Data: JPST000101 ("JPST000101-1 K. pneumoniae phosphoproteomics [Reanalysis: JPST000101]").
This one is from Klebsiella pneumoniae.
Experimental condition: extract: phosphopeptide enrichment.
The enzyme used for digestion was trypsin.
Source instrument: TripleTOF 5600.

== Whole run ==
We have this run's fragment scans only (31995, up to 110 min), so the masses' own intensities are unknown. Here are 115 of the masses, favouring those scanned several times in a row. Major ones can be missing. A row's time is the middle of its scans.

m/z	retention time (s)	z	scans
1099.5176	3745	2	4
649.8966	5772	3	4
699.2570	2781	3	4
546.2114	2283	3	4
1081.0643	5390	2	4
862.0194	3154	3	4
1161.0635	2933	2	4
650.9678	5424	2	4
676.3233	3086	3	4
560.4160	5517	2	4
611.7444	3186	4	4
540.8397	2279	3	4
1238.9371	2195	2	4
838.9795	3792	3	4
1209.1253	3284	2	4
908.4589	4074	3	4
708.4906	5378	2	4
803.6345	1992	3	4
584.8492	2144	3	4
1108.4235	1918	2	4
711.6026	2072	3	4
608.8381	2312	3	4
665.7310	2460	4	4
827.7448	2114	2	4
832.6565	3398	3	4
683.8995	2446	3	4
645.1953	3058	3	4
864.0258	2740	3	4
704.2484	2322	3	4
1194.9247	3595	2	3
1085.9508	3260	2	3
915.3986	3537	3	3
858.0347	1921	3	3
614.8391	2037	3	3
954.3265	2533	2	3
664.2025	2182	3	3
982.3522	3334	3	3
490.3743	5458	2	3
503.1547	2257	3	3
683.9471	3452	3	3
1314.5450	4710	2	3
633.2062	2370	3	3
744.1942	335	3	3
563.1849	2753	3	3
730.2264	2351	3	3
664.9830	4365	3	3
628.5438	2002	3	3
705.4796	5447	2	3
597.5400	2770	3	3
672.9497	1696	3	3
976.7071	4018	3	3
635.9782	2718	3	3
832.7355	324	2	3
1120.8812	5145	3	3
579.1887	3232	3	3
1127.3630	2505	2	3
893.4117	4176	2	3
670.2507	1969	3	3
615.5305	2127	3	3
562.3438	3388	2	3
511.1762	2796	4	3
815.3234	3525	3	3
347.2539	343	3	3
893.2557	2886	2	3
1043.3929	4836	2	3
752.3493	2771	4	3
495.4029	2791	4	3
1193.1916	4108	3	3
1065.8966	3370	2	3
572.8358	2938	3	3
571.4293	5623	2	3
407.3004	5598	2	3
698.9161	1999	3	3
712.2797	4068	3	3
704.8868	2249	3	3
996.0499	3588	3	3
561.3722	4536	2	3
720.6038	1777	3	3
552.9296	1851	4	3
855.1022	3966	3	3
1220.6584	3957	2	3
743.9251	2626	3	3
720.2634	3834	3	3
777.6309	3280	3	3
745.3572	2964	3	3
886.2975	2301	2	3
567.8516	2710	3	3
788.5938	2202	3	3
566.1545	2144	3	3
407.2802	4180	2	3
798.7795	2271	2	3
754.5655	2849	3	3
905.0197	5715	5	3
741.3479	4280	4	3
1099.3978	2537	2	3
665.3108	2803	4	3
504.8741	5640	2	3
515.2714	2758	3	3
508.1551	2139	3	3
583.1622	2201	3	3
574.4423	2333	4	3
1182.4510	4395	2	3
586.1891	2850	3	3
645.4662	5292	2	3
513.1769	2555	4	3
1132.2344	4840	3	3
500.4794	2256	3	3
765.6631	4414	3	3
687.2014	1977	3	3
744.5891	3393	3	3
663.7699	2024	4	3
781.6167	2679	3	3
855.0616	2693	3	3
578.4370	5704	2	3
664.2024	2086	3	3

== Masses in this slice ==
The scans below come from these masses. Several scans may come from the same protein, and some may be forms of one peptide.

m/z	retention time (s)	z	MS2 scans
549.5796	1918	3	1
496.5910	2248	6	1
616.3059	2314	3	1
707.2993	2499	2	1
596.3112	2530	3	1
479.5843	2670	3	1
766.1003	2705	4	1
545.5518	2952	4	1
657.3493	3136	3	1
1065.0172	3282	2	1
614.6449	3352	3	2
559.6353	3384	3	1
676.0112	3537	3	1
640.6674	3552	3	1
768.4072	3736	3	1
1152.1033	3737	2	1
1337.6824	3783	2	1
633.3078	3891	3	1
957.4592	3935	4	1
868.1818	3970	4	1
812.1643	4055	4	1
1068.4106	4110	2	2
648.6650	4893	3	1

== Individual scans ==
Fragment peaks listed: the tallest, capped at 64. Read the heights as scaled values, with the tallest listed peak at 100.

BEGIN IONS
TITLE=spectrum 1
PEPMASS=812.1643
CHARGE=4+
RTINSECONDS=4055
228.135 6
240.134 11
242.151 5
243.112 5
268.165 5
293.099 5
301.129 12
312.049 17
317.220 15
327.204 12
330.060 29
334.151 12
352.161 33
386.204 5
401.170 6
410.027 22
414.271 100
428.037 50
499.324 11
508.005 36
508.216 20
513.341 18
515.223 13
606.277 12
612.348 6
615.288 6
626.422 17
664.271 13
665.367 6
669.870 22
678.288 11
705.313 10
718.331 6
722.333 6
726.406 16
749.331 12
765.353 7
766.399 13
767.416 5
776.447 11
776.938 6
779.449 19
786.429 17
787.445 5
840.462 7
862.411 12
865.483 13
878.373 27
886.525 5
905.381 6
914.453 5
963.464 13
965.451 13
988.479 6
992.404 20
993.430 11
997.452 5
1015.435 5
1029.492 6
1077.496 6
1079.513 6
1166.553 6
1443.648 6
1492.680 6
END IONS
Ion assignments: y3 +IGK = 317.220 | y4 +P = 414.271 | y5 +V = 513.341 | y6 +I = 626.422 | b3 +DVH = 352.161 | b4 +Y = 515.223 | b5 +Y = 678.288 | b6 +A = 749.331 | b7 +E = 878.373 | b8 +H = 1015.435 | b8^2+ = 508.216 | b10^2+ +IT = 615.288 | b12 +VD = 1443.648 | b12^2+ = 722.333 | b18^2+ = 997.452 | b3-18 = 334.151 | b10-18^2+ = 606.277 | int. PIG = 268.165 | int. NVI = 327.204
Proposed sequence: DVHYYAEHITVDIGHADGWLNNVIVPIGK, 90%

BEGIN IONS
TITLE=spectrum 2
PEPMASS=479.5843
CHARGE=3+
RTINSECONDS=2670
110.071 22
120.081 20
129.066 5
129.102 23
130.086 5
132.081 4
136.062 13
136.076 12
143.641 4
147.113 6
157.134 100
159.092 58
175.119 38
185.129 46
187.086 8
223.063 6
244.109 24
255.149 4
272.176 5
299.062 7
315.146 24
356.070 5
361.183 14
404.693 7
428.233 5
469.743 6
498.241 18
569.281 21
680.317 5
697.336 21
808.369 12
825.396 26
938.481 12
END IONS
Ion assignments: y1 +R = 175.119 | y3 +AD = 361.183 | y4 +H = 498.241 | y5 +A = 569.281 | y6 +Q = 697.336 | y7 +Q = 825.396 | y8 +L = 938.481 | y8^2+ = 469.743 | b2 +AL = 185.129 | y6-17 = 680.317 | y7-17 = 808.369 | y7-17^2+ = 404.693 | a2 = 157.134 | int. AG = 129.066 | int. GW = 244.109 | int. AGW = 315.146 | Imm-H = 110.071 | Imm-W = 159.092
Proposed sequence: ALAGWLQQAHADR, 99%

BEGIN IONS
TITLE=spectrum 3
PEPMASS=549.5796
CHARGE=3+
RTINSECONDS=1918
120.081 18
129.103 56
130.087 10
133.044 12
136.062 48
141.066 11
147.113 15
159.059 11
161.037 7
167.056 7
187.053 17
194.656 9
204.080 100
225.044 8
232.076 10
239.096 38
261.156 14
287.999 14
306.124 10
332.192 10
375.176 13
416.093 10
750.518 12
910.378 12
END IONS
Ion assignments: y1 +K = 147.113 | y2 +N = 261.156 | y3 +A = 332.192 | y8 = 910.378 | b2 +C(cam)A = 232.076 | y1-18 = 129.103 | y1-17 = 130.087 | a1 = 133.044 | a2 = 204.080 | Imm-F = 120.081
Proposed sequence: C(cam)APASHLSDNDFANK, 90%

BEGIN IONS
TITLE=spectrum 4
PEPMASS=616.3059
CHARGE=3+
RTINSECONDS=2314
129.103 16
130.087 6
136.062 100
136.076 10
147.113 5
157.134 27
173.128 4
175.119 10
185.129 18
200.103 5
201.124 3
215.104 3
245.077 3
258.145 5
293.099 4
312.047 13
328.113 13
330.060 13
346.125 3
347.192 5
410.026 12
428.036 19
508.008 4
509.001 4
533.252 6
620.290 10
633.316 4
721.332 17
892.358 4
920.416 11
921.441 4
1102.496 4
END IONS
Ion assignments: y1 +K = 147.113 | y3 +AE = 347.192 | y5 +GE = 533.252 | y6 +S = 620.290 | y7 +T = 721.332 | y9 +AQ = 920.416 | b2 +AL = 185.129 | y1-18 = 129.103 | y1-17 = 130.087 | y2-18 = 258.145 | y11-17 = 1102.496 | a2 = 157.134 | int. DET-18 = 328.113 | int. DET = 346.125
Proposed sequence: ALVDETVAQAQTSGEAEK, 90%

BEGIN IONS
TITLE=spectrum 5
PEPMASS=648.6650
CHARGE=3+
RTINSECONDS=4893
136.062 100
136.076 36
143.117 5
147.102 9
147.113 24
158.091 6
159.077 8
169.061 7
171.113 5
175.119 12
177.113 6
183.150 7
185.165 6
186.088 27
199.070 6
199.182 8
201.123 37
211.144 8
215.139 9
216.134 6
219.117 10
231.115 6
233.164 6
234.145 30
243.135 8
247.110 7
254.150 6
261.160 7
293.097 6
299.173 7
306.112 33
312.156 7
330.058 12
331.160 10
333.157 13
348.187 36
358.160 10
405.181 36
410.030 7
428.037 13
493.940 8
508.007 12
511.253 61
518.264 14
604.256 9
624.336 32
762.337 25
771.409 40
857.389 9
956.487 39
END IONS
Ion assignments: y1 +K = 147.113 | y2 +S = 234.145 | y3 +N = 348.187 | y4 +Y = 511.253 | y5 +L = 624.336 | y6 +F = 771.409 | y8 +GQ = 956.487 | b2 +SA = 159.077 | b3 +M(ox) = 306.112 | b4 +V = 405.181 | b5 +L = 518.264 | b7 +ED = 762.337 | y2-18 = 216.134 | y3-17 = 331.160 | int. IG-28 = 143.117 | int. GQ-28 = 158.091 | int. IG = 171.113 | int. GQ = 186.088 | int. LE-28 = 215.139 | int. M(ox)V-28 = 219.117 | int. FL-28 = 233.164 | int. LE = 243.135 | int. M(ox)V = 247.110 | int. FL = 261.160 | int. IGQ = 299.173 | int. GQF = 333.157 | int. LED = 358.160 | Imm-Y = 136.076
Proposed sequence: SAM(ox)VLEDLIGQFLYNSK, 99%

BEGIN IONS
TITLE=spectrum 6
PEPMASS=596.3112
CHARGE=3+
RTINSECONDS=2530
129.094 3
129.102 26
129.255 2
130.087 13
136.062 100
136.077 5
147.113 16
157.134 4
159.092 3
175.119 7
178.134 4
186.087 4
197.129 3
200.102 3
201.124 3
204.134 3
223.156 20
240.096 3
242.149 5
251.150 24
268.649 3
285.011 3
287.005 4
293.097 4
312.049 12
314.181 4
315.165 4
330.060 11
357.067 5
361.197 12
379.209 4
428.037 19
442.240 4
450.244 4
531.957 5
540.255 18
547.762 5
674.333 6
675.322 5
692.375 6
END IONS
Ion assignments: y1 +K = 147.113 | y2 +G = 204.134 | b2 +HL = 251.150 | b3 +Q = 379.209 | b4 +A = 450.244 | b6 +LE = 692.375 | y1-18 = 129.102 | y1-17 = 130.087 | y3-18 = 314.181 | y3-17 = 315.165 | y4-18 = 442.240 | b3-18 = 361.197 | a2 = 223.156
Proposed sequence: HLQALEEAANHLQQGK, 90%

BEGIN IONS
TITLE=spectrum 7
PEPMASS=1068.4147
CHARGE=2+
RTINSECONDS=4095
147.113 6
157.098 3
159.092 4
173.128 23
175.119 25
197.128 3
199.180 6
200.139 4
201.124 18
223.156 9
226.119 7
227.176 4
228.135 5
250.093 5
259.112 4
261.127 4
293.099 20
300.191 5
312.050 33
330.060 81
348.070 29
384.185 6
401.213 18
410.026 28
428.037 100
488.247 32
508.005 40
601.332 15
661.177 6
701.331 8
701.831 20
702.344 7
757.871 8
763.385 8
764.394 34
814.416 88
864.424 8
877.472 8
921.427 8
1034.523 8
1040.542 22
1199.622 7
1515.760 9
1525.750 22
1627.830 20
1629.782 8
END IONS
Ion assignments: none
Proposed sequence: unidentified

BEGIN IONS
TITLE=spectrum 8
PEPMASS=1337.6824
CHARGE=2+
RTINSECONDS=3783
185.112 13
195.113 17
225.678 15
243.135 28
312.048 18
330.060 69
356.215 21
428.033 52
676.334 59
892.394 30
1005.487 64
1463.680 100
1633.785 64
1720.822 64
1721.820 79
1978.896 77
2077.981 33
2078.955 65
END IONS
Ion assignments: y6 = 676.334 | y8 +SE = 892.394 | y9 +I = 1005.487 | y13 = 1463.680 | y15 +GI = 1633.785 | y16 +S = 1720.822 | y18 +EE = 1978.896 | y19 +V = 2077.981 | int. IE = 243.135 | int. LIE = 356.215 | y16 isotope = 1721.820
Proposed sequence: KLIELVEESGISELEISEGEESVR, 90%

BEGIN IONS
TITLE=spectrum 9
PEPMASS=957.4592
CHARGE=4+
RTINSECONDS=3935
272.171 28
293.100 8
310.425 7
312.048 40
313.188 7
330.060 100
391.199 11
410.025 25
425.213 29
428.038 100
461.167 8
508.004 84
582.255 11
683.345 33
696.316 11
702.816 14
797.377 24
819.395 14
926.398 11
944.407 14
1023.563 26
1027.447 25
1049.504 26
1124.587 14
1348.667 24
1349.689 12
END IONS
Ion assignments: y3 +YSR = 425.213 | y7 = 797.377 | y9 +LL = 1023.563 | y10 +T = 1124.587 | y12 +SH = 1348.667 | b5 = 582.255 | b8 +NTF = 944.407 | b8-18 = 926.398 | b9-18 = 1027.447
Proposed sequence: SDEHLNTFTVDTQLQSDFATGAVSHTLLTGVDYSR with an M+1 precursor, 45% or SDEHLNTFTVDTQ(deam)LQSDFATGAVSHTLLTGVDYSR, 5% or SDEHLNTFTVDTQLQ(deam)SDFATGAVSHTLLTGVDYSR, 5%

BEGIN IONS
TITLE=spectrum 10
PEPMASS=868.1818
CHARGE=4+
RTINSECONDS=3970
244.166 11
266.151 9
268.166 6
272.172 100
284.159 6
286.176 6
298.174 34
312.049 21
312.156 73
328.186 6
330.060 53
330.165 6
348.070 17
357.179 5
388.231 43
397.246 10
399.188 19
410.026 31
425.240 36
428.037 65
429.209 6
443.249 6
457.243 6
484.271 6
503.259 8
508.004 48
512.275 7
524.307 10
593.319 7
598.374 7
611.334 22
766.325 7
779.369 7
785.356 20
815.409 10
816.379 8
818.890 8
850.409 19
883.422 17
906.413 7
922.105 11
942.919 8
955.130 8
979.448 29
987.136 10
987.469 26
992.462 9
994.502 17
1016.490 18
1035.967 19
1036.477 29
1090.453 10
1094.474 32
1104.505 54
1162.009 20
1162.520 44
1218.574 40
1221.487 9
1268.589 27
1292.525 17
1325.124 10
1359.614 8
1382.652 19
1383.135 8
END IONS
Ion assignments: y3 +NVR = 388.231 | y4 +D = 503.259 | y6 +FE = 779.369 | y7 +A = 850.409 | y8 +E = 979.448 | y9 +D = 1094.474 | y13^2+ = 785.356 | y16^2+ +TVD = 942.919 | y17^2+ +V = 992.462 | y18^2+ +S = 1035.967 | y19^2+ +H = 1104.505 | y20^2+ +D = 1162.009 | y21^2+ +I = 1218.574 | y23^3+ +LV = 883.422 | y26^3+ +PVD = 987.136 | int. SPV-18 = 266.151 | int. SPV = 284.159 | int. PLS = 298.174 | int. PVD = 312.156 | int. VDL = 328.186 | int. LSPV = 397.246 | int. SPVD = 399.188 | int. PVDL = 425.240 | int. PVDLV = 524.307 | y26^3+ isotope = 987.469 | y18^2+ isotope = 1036.477 | y20^2+ isotope = 1162.520
Proposed sequence: VNPLSPVDLVIDHSVTVDRFGDDEAFEDNVR, 99%

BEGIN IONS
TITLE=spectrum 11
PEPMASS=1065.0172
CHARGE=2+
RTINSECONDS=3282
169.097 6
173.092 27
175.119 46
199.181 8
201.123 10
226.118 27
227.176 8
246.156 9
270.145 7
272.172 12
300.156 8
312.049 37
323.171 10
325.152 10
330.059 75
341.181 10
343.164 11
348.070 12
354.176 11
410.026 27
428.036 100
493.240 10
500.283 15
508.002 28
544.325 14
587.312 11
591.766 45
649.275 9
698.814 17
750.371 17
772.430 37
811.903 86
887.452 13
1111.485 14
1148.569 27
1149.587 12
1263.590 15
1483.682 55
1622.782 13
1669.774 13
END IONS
Ion assignments: y1 +R = 175.119 | y2 +A = 246.156 | y5 +ALN = 544.325 | y7 +VE = 772.430 | y8 +D = 887.452 | y10 +NF = 1148.569 | y11 +D = 1263.590 | y13 +GY = 1483.682 | y15 +SV = 1669.774 | b2 +AT = 173.092 | b4-18 = 343.164 | int. VEA = 300.156
Proposed sequence: ATSTVSVGYDNFDVEALNAR, 90%

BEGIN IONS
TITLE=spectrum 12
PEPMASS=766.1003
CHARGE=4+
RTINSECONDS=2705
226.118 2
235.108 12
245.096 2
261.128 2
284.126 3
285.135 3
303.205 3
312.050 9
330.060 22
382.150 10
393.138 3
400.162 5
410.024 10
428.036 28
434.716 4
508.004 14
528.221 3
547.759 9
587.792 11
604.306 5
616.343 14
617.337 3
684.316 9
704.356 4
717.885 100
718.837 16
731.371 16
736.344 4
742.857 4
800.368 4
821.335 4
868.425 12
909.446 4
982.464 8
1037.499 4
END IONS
Ion assignments: y3 +GVK = 303.205 | y7 = 616.343 | y8 +D = 731.371 | y9 +H = 868.425 | y9^2+ = 434.716 | y10 +N = 982.464 | b3 +DFH = 400.162 | b4 +Q = 528.221 | b5 +R = 684.316 | b6^3+ +P = 261.128 | b7 +Q = 909.446 | b8 +Q = 1037.499 | b9^2+ +G = 547.759 | b10^2+ +I = 604.306 | b12^2+ +ND = 718.837 | b13^2+ +Y = 800.368 | b2-18 = 245.096 | b3-18 = 382.150 | a2 = 235.108 | int. NDY = 393.138
Proposed sequence: DFHQRPQQGINDYFWM(ox)NHDGQGAGVK, 98%

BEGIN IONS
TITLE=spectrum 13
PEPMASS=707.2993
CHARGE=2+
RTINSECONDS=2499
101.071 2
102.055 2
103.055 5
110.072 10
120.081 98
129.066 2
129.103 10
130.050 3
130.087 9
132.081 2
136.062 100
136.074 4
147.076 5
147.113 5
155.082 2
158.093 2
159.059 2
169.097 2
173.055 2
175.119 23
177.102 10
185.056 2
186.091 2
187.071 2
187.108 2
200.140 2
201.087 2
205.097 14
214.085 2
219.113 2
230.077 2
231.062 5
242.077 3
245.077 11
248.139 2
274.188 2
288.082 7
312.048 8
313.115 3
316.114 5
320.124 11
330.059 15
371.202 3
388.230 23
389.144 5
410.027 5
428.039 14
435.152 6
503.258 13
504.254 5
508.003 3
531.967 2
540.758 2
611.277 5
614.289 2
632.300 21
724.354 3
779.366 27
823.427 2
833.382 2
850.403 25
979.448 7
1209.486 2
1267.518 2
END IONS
Relative to scan 10, the neutral mass is about 2056.11 Da lighter. Recurring here: scan 10's y3, y4, y6, y7 and y8.
Ion assignments: y1 +R = 175.119 | y2 +V = 274.188 | y3 +N = 388.230 | y4 +D = 503.258 | y5 +E = 632.300 | y6 +F = 779.366 | y7 +A = 850.403 | y8 +E = 979.448 | b2 +FG = 205.097 | b3 +D = 320.124 | b4 +D = 435.152 | y1-17 = 158.093 | y3-17 = 371.202 | y5-18 = 614.289 | y7-17 = 833.382 | a2 = 177.102 | int. GD = 173.055 | int. EA = 201.087 | int. AF = 219.113 | int. DN = 230.077 | int. DD = 231.062 | int. DE = 245.077 | int. GDD = 288.082 | int. DEA = 316.114 | Imm-E = 102.055 | Imm-F = 120.081
Proposed sequence: FGDDEAFEDNVR, 99%

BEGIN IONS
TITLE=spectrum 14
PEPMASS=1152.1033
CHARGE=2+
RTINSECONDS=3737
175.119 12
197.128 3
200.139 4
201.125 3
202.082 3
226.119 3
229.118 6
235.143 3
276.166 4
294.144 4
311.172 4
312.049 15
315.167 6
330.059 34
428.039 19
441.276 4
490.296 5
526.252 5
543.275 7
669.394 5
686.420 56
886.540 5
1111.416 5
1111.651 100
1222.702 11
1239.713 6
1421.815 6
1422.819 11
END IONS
Ion assignments: y1 +R = 175.119 | y2 +T = 276.166 | y4 +TL = 490.296 | y6 +PV = 686.420 | y8 +TV = 886.540 | y11 +PGA = 1111.651 | y12 +Q = 1239.713 | b2 +ID = 229.118 | b5 +ISN = 543.275 | y6-17 = 669.394 | y12-17 = 1222.702 | y14-98 = 1421.815 | b5-17 = 526.252 | a2 = 201.125 | int. VP = 197.128 | int. SN = 202.082 | int. QP = 226.119 | int. ISN = 315.167 | y14-98 isotope = 1422.819
Proposed sequence: IDISNLQS(ph)LQPGATVPVTLTR, 99%

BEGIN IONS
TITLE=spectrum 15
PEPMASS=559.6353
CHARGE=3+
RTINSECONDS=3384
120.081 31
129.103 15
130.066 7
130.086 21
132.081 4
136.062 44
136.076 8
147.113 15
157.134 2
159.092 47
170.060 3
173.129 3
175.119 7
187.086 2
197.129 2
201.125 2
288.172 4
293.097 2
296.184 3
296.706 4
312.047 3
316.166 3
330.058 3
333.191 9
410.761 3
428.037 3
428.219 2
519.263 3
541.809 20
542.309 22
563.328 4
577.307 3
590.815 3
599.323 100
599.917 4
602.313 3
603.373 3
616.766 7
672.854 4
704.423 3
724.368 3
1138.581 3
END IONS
Ion assignments: y1 +K = 147.113 | y2 +W = 333.191 | b7^2+ = 410.761 | b9^2+ +FD = 541.809 | b10^2+ +D = 599.323 | b11^2+ +F = 672.854 | y1-18 = 129.103 | y1-17 = 130.086 | y2-17 = 316.166 | b2-17 = 296.184 | b5-17 = 603.373 | b6-17 = 704.423 | int. TV-28 = 173.129 | int. TV = 201.125 | Imm-F = 120.081 | Imm-W = 159.092 | b9^2+ isotope = 542.309
Proposed sequence: RRPPITVFDDFWK, 90%

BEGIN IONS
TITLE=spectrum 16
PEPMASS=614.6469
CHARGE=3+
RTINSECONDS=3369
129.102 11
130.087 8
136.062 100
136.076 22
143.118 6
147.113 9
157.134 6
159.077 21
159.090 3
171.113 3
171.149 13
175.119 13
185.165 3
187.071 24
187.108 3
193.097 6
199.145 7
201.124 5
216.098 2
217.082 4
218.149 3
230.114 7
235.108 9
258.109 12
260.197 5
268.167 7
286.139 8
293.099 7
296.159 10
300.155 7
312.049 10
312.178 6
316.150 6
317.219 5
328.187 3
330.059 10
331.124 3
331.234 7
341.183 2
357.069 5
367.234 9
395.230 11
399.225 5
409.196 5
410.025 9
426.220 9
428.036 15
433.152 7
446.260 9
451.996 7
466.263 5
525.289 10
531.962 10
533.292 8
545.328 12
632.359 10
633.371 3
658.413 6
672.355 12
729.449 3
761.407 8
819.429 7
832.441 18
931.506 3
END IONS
Ion assignments: y1 +K = 147.113 | y2 +I = 260.197 | y3 +A = 331.234 | y4 +D = 446.260 | y5 +V = 545.328 | y6 +I = 658.413 | y7 +A = 729.449 | b2 +VV = 199.145 | y1-18 = 129.102 | y1-17 = 130.087 | a2 = 171.149 | Imm-Y = 136.076
Proposed sequence: VVGYSQDYSNAIVDAIK, 99%

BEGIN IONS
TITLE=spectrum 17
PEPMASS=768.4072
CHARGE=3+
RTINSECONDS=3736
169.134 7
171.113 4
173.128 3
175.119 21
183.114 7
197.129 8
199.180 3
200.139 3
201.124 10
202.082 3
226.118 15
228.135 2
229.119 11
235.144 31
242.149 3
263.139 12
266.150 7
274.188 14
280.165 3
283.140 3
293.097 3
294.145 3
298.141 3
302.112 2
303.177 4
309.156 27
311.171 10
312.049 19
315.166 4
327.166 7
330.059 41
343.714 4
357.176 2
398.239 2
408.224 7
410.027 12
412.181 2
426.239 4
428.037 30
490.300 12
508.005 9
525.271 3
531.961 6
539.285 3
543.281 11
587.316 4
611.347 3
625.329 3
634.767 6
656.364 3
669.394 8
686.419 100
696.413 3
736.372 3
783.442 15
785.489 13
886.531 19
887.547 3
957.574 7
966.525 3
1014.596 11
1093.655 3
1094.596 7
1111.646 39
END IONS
Same neutral mass as scan 14, at another charge and at about the same time. Recurring here: that scan's b2, b5, y1, y4, y6, y8 and y11.
Ion assignments: y1 +R = 175.119 | y4 +TLT = 490.300 | y6 +PV = 686.419 | y6^2+ = 343.714 | y7 +V = 785.489 | y8 +T = 886.531 | y9 +A = 957.574 | y10 +G = 1014.596 | y11 +P = 1111.646 | b2 +ID = 229.119 | b5 +ISN = 543.281 | b6 +L = 656.364 | y6-17 = 669.394 | y12-18^2+ = 611.347 | b5-18 = 525.271 | b9-98 = 966.525 | b10-98 = 1094.596 | a2 = 201.124 | int. VP-28 = 169.134 | int. VP = 197.129 | int. NL-28 = 200.139 | int. SN = 202.082 | int. QP = 226.118 | int. NL = 228.135 | int. LQ = 242.149 | int. QPG = 283.140 | int. ISN = 315.166 | int. PGAT = 327.166 | int. PGATV = 426.239
Proposed sequence: IDISNLQS(ph)LQPGATVPVTLTR, 99%

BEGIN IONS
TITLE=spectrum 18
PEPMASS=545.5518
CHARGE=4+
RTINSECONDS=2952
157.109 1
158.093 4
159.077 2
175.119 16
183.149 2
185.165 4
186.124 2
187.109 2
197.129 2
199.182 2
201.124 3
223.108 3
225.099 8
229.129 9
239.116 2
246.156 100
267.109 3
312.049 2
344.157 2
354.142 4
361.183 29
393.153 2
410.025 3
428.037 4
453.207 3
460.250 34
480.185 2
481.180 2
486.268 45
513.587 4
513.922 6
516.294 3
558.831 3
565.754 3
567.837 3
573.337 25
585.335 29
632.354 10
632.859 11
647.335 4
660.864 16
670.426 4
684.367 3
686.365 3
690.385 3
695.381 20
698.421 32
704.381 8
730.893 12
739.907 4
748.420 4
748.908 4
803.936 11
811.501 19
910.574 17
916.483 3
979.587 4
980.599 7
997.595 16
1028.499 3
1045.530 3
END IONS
Ion assignments: y1 +R = 175.119 | y2 +A = 246.156 | y3 +D = 361.183 | y4 +V = 460.250 | y5 +I = 573.337 | y9 = 916.483 | y10 +E = 1045.530 | b3^2+ +RLT = 186.124 | b4 +D = 486.268 | b5 +V = 585.335 | b6 +L = 698.421 | b7 +L = 811.501 | b8 +V = 910.574 | b9 +S = 997.595 | b10^2+ +H = 567.837 | b11^2+ +E = 632.354 | b12^2+ +G = 660.864 | b13^2+ +S = 704.381 | b14^2+ +A = 739.907 | b15^2+ +Q = 803.936 | y1-18 = 157.109 | y1-17 = 158.093 | y2-17 = 229.129 | y3-17 = 344.157 | y6-17 = 684.367 | y10-17 = 1028.499 | b9-18 = 979.587 | b10-18^2+ = 558.831 | b13-18^2+ = 695.381 | b14-18^2+ = 730.893 | a6 = 670.426 | int. SA = 159.077 | int. VS = 187.109 | int. SH = 225.099 | int. HE-28 = 239.116 | int. HE = 267.109 | int. SHE = 354.142 | int. VSHE = 453.207 | b11^2+ isotope = 632.859
Proposed sequence: RLTDVLLVSHEGSAQIVDAR, 90%

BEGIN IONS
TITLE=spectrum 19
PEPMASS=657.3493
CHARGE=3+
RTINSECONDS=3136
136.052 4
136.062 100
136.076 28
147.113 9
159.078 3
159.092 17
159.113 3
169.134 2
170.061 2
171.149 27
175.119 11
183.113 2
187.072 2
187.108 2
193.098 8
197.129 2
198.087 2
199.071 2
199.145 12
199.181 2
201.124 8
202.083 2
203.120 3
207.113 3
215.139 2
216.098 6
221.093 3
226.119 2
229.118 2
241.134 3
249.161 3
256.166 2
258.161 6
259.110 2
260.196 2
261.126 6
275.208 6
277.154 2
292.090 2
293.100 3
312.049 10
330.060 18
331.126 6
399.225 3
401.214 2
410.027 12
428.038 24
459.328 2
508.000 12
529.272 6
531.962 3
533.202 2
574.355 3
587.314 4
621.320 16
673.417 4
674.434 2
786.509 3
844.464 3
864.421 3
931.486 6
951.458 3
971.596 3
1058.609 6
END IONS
Against scan 16, the neutral mass is about 128.11 Da heavier. Recurring here: that scan's b2 and y1. Moved by the same mass: scan 16's y4 to 574.355 (y5 here), y6 to 786.509 (y7 here).
Ion assignments: y1 +K = 147.113 | y2 +K = 275.208 | y4 +AI = 459.328 | y5 +D = 574.355 | y6 +V = 673.417 | y7 +I = 786.509 | y9 +NA = 971.596 | y10 +S = 1058.609 | b2 +VV = 199.145 | b3 +G = 256.166 | b4-18 = 401.214 | a2 = 171.149 | int. SQD = 331.126 | int. AIVD = 399.225 | Imm-Y = 136.076
Proposed sequence: VVGYSQDYSNAIVDAIKK, 99%

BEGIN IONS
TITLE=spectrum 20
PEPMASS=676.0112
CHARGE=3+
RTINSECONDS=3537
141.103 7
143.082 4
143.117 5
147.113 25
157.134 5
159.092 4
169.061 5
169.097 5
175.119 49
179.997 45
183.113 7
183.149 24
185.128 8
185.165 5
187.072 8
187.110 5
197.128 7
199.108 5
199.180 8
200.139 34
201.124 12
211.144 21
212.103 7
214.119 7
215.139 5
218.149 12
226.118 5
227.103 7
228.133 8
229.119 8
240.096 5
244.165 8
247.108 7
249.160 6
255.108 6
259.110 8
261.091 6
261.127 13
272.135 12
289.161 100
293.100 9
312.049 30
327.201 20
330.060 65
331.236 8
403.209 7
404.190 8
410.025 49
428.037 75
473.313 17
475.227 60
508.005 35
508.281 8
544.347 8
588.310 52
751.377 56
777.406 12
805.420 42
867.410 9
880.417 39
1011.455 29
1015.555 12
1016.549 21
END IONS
Ion assignments: y1 +R = 175.119 | y2 +N = 289.161 | y3 +D = 404.190 | y4 +A = 475.227 | y5 +I = 588.310 | y6 +Y = 751.377 | y7 +E = 880.417 | y8 +M = 1011.455 | b7 = 805.420 | b7^2+ = 403.209 | b9 +PL = 1015.555 | b9^2+ = 508.281 | y2-17 = 272.135
Proposed sequence: KQQSVYAPLMEYIADNR, 90%

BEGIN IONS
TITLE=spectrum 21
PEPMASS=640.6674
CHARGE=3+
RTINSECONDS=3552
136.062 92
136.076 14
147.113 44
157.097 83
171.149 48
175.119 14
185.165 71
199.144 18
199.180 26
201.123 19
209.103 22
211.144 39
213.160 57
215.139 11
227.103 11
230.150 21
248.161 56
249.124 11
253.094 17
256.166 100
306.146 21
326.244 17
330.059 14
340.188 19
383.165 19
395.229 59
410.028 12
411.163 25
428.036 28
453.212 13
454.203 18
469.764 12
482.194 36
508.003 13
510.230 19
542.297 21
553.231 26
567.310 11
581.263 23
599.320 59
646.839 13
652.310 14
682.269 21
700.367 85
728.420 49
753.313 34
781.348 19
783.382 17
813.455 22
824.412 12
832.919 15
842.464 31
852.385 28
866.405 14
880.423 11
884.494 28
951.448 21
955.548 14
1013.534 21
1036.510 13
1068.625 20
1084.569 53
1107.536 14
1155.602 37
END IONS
Ion assignments: y1 +K = 147.113 | y2 +T = 248.161 | y3 +F = 395.229 | y4 +F = 542.297 | y5 +G = 599.320 | y6 +T = 700.367 | y7 +I = 813.455 | y8 +A = 884.494 | y9 +E = 1013.534 | y10 +A = 1084.569 | y11 +A = 1155.602 | y12^2+ +H = 646.839 | y15^2+ +GTD = 783.382 | y16^2+ +V = 832.919 | b2 +GV = 157.097 | b3 +V = 256.166 | b11 = 1036.510 | b12 +A = 1107.536 | y2-18 = 230.150 | y16-17^2+ = 824.412 | int. VV-28 = 171.149 | int. VV = 199.144 | int. HA = 209.103 | int. IT = 215.139 | int. FT = 249.124 | int. DH = 253.094 | int. TGF = 306.146 | int. GTDH = 411.163 | int. TGFF = 453.212
Proposed sequence: GVVVGTDHAAEAITGFFTK, 99%
Another precursor seems to contribute: LVLINPELLEK/2 at m/z 640.90, with b2 = 213.160 | b3 = 326.244 | y6 = 728.420 | y7 = 842.464 | y8 = 955.548 | y9 = 1068.625

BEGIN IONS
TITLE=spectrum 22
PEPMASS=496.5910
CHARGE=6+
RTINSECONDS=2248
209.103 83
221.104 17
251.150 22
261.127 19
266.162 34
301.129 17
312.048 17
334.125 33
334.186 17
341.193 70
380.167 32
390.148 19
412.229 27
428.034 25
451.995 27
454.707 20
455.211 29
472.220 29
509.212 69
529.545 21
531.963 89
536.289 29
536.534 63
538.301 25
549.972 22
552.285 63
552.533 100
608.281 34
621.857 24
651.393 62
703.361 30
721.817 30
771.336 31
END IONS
Ion assignments: y3 +HKG = 341.193 | y4 +A = 412.229 | b4 = 380.167 | b5 +E = 509.212 | b6 +V = 608.281 | b7 +Y = 771.336 | b8^2+ +H = 454.707 | b12^2+ = 721.817
Proposed sequence: HGGQEVYHIHM(ox)HLLGGRPLGPM(ox)LAHKG, 90%

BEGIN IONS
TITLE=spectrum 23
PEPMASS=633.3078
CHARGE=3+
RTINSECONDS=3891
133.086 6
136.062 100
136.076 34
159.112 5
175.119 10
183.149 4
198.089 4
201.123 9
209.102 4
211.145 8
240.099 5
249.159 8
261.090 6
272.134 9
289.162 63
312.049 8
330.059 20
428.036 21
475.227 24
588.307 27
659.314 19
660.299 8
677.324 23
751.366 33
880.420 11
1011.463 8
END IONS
Relative to scan 20, this peptide measures about 128.11 Da lighter. Shared peaks include scan 20's y1, y2, y4, y5, y6, y7 and y8. Shifted by that mass: scan 20's b7 to 677.324 (b6 here).
Ion assignments: y1 +R = 175.119 | y2 +N = 289.162 | y4 +AD = 475.227 | y5 +I = 588.307 | y6 +Y = 751.366 | y7 +E = 880.420 | y8 +M = 1011.463 | b6 = 677.324 | y2-17 = 272.134 | b2-17 = 240.099 | b6-18 = 659.314 | b6-17 = 660.299 | int. PL-28 = 183.149 | int. PL = 211.145 | int. ME = 261.090 | Imm-Y = 136.076
Proposed sequence: QQSVYAPLMEYIADNR, 99%

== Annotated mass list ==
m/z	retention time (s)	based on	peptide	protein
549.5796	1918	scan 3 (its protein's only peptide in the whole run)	C(cam)APASHLSDNDFANK	Uncharacterized protein YicS (A0A2X3FNK4) (rests on one peptide)
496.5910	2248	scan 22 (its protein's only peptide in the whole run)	HGGQEVYHIHM(ox)HLLGGRPLGPM(ox)LAHKG	hinT (rests on one peptide)
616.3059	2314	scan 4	ALVDETVAQAQTSGEAEK	Amino acid transporter (A0AAW3G708)
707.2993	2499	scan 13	FGDDEAFEDNVR	acnA
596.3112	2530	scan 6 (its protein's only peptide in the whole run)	HLQALEEAANHLQQGK	mnmE (rests on one peptide)
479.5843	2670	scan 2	ALAGWLQQAHADR	acnA
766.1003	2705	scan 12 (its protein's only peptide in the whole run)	DFHQRPQQGINDYFWM(ox)NHDGQGAGVK	Maltoporin (A0AAX2BU82) (rests on one peptide)
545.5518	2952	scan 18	RLTDVLLVSHEGSAQIVDAR	-
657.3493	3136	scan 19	VVGYSQDYSNAIVDAIKK	Amino acid transporter (A0AAW3G708)
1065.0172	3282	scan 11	ATSTVSVGYDNFDVEALNAR	ghrB
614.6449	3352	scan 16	VVGYSQDYSNAIVDAIK	Amino acid transporter (A0AAW3G708)
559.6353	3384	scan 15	RRPPITVFDDFWK	NH(3)-dependent NAD(+) synthetase (A0A2X3F194)
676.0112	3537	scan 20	KQQSVYAPLMEYIADNR	yrbA
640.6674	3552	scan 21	GVVVGTDHAAEAITGFFTK	NH(3)-dependent NAD(+) synthetase (A0A2X3F194)
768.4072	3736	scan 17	IDISNLQS(ph)LQPGATVPVTLTR	acnA
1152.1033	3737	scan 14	IDISNLQS(ph)LQPGATVPVTLTR	acnA
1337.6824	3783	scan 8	KLIELVEESGISELEISEGEESVR	accB
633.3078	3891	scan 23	QQSVYAPLMEYIADNR	yrbA
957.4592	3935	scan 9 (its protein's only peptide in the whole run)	SDEHLNTFTVDTQLQSDFATGAVSHTLLTGVDYSR with an M+1 precursor (only a guess)	Ferrichrome outer membrane transporter (A0ABD7NQD3), if the peptide is right (rests on one peptide)
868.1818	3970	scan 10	VNPLSPVDLVIDHSVTVDRFGDDEAFEDNVR	acnA
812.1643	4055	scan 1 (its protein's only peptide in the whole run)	DVHYYAEHITVDIGHADGWLNNVIVPIGK	Spermidine/putrescine ABC transporter (A0A332I684) (rests on one peptide)
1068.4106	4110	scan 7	unassigned	-
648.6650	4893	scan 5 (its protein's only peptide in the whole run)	SAM(ox)VLEDLIGQFLYNSK	mlaD (rests on one peptide)

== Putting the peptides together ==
- Scans 2, 10, 13, 14 and 17: 4 peptides of Aconitate hydratase (acnA, A0A486SD56). These scans cover residues 65-77, 117-147 and 835-855 of its 892 residues.
- Scans 4, 16 and 19: 3 peptides of Amino acid transporter (LS45_04370, A0AAW3G708). These scans cover residues 63-80 and 248-265 of its 303 residues.
- Scans 15 and 21: 2 peptides of NH(3)-dependent NAD(+) synthetase (nadE_1, A0A2X3F194). These scans cover residues 112-130 and 219-231 of its 232 residues.
- Scans 20 and 23: 2 peptides of Acid stress protein IbaG (yrbA, A6TEK9). These scans cover residues 45-61 of its 84 residues.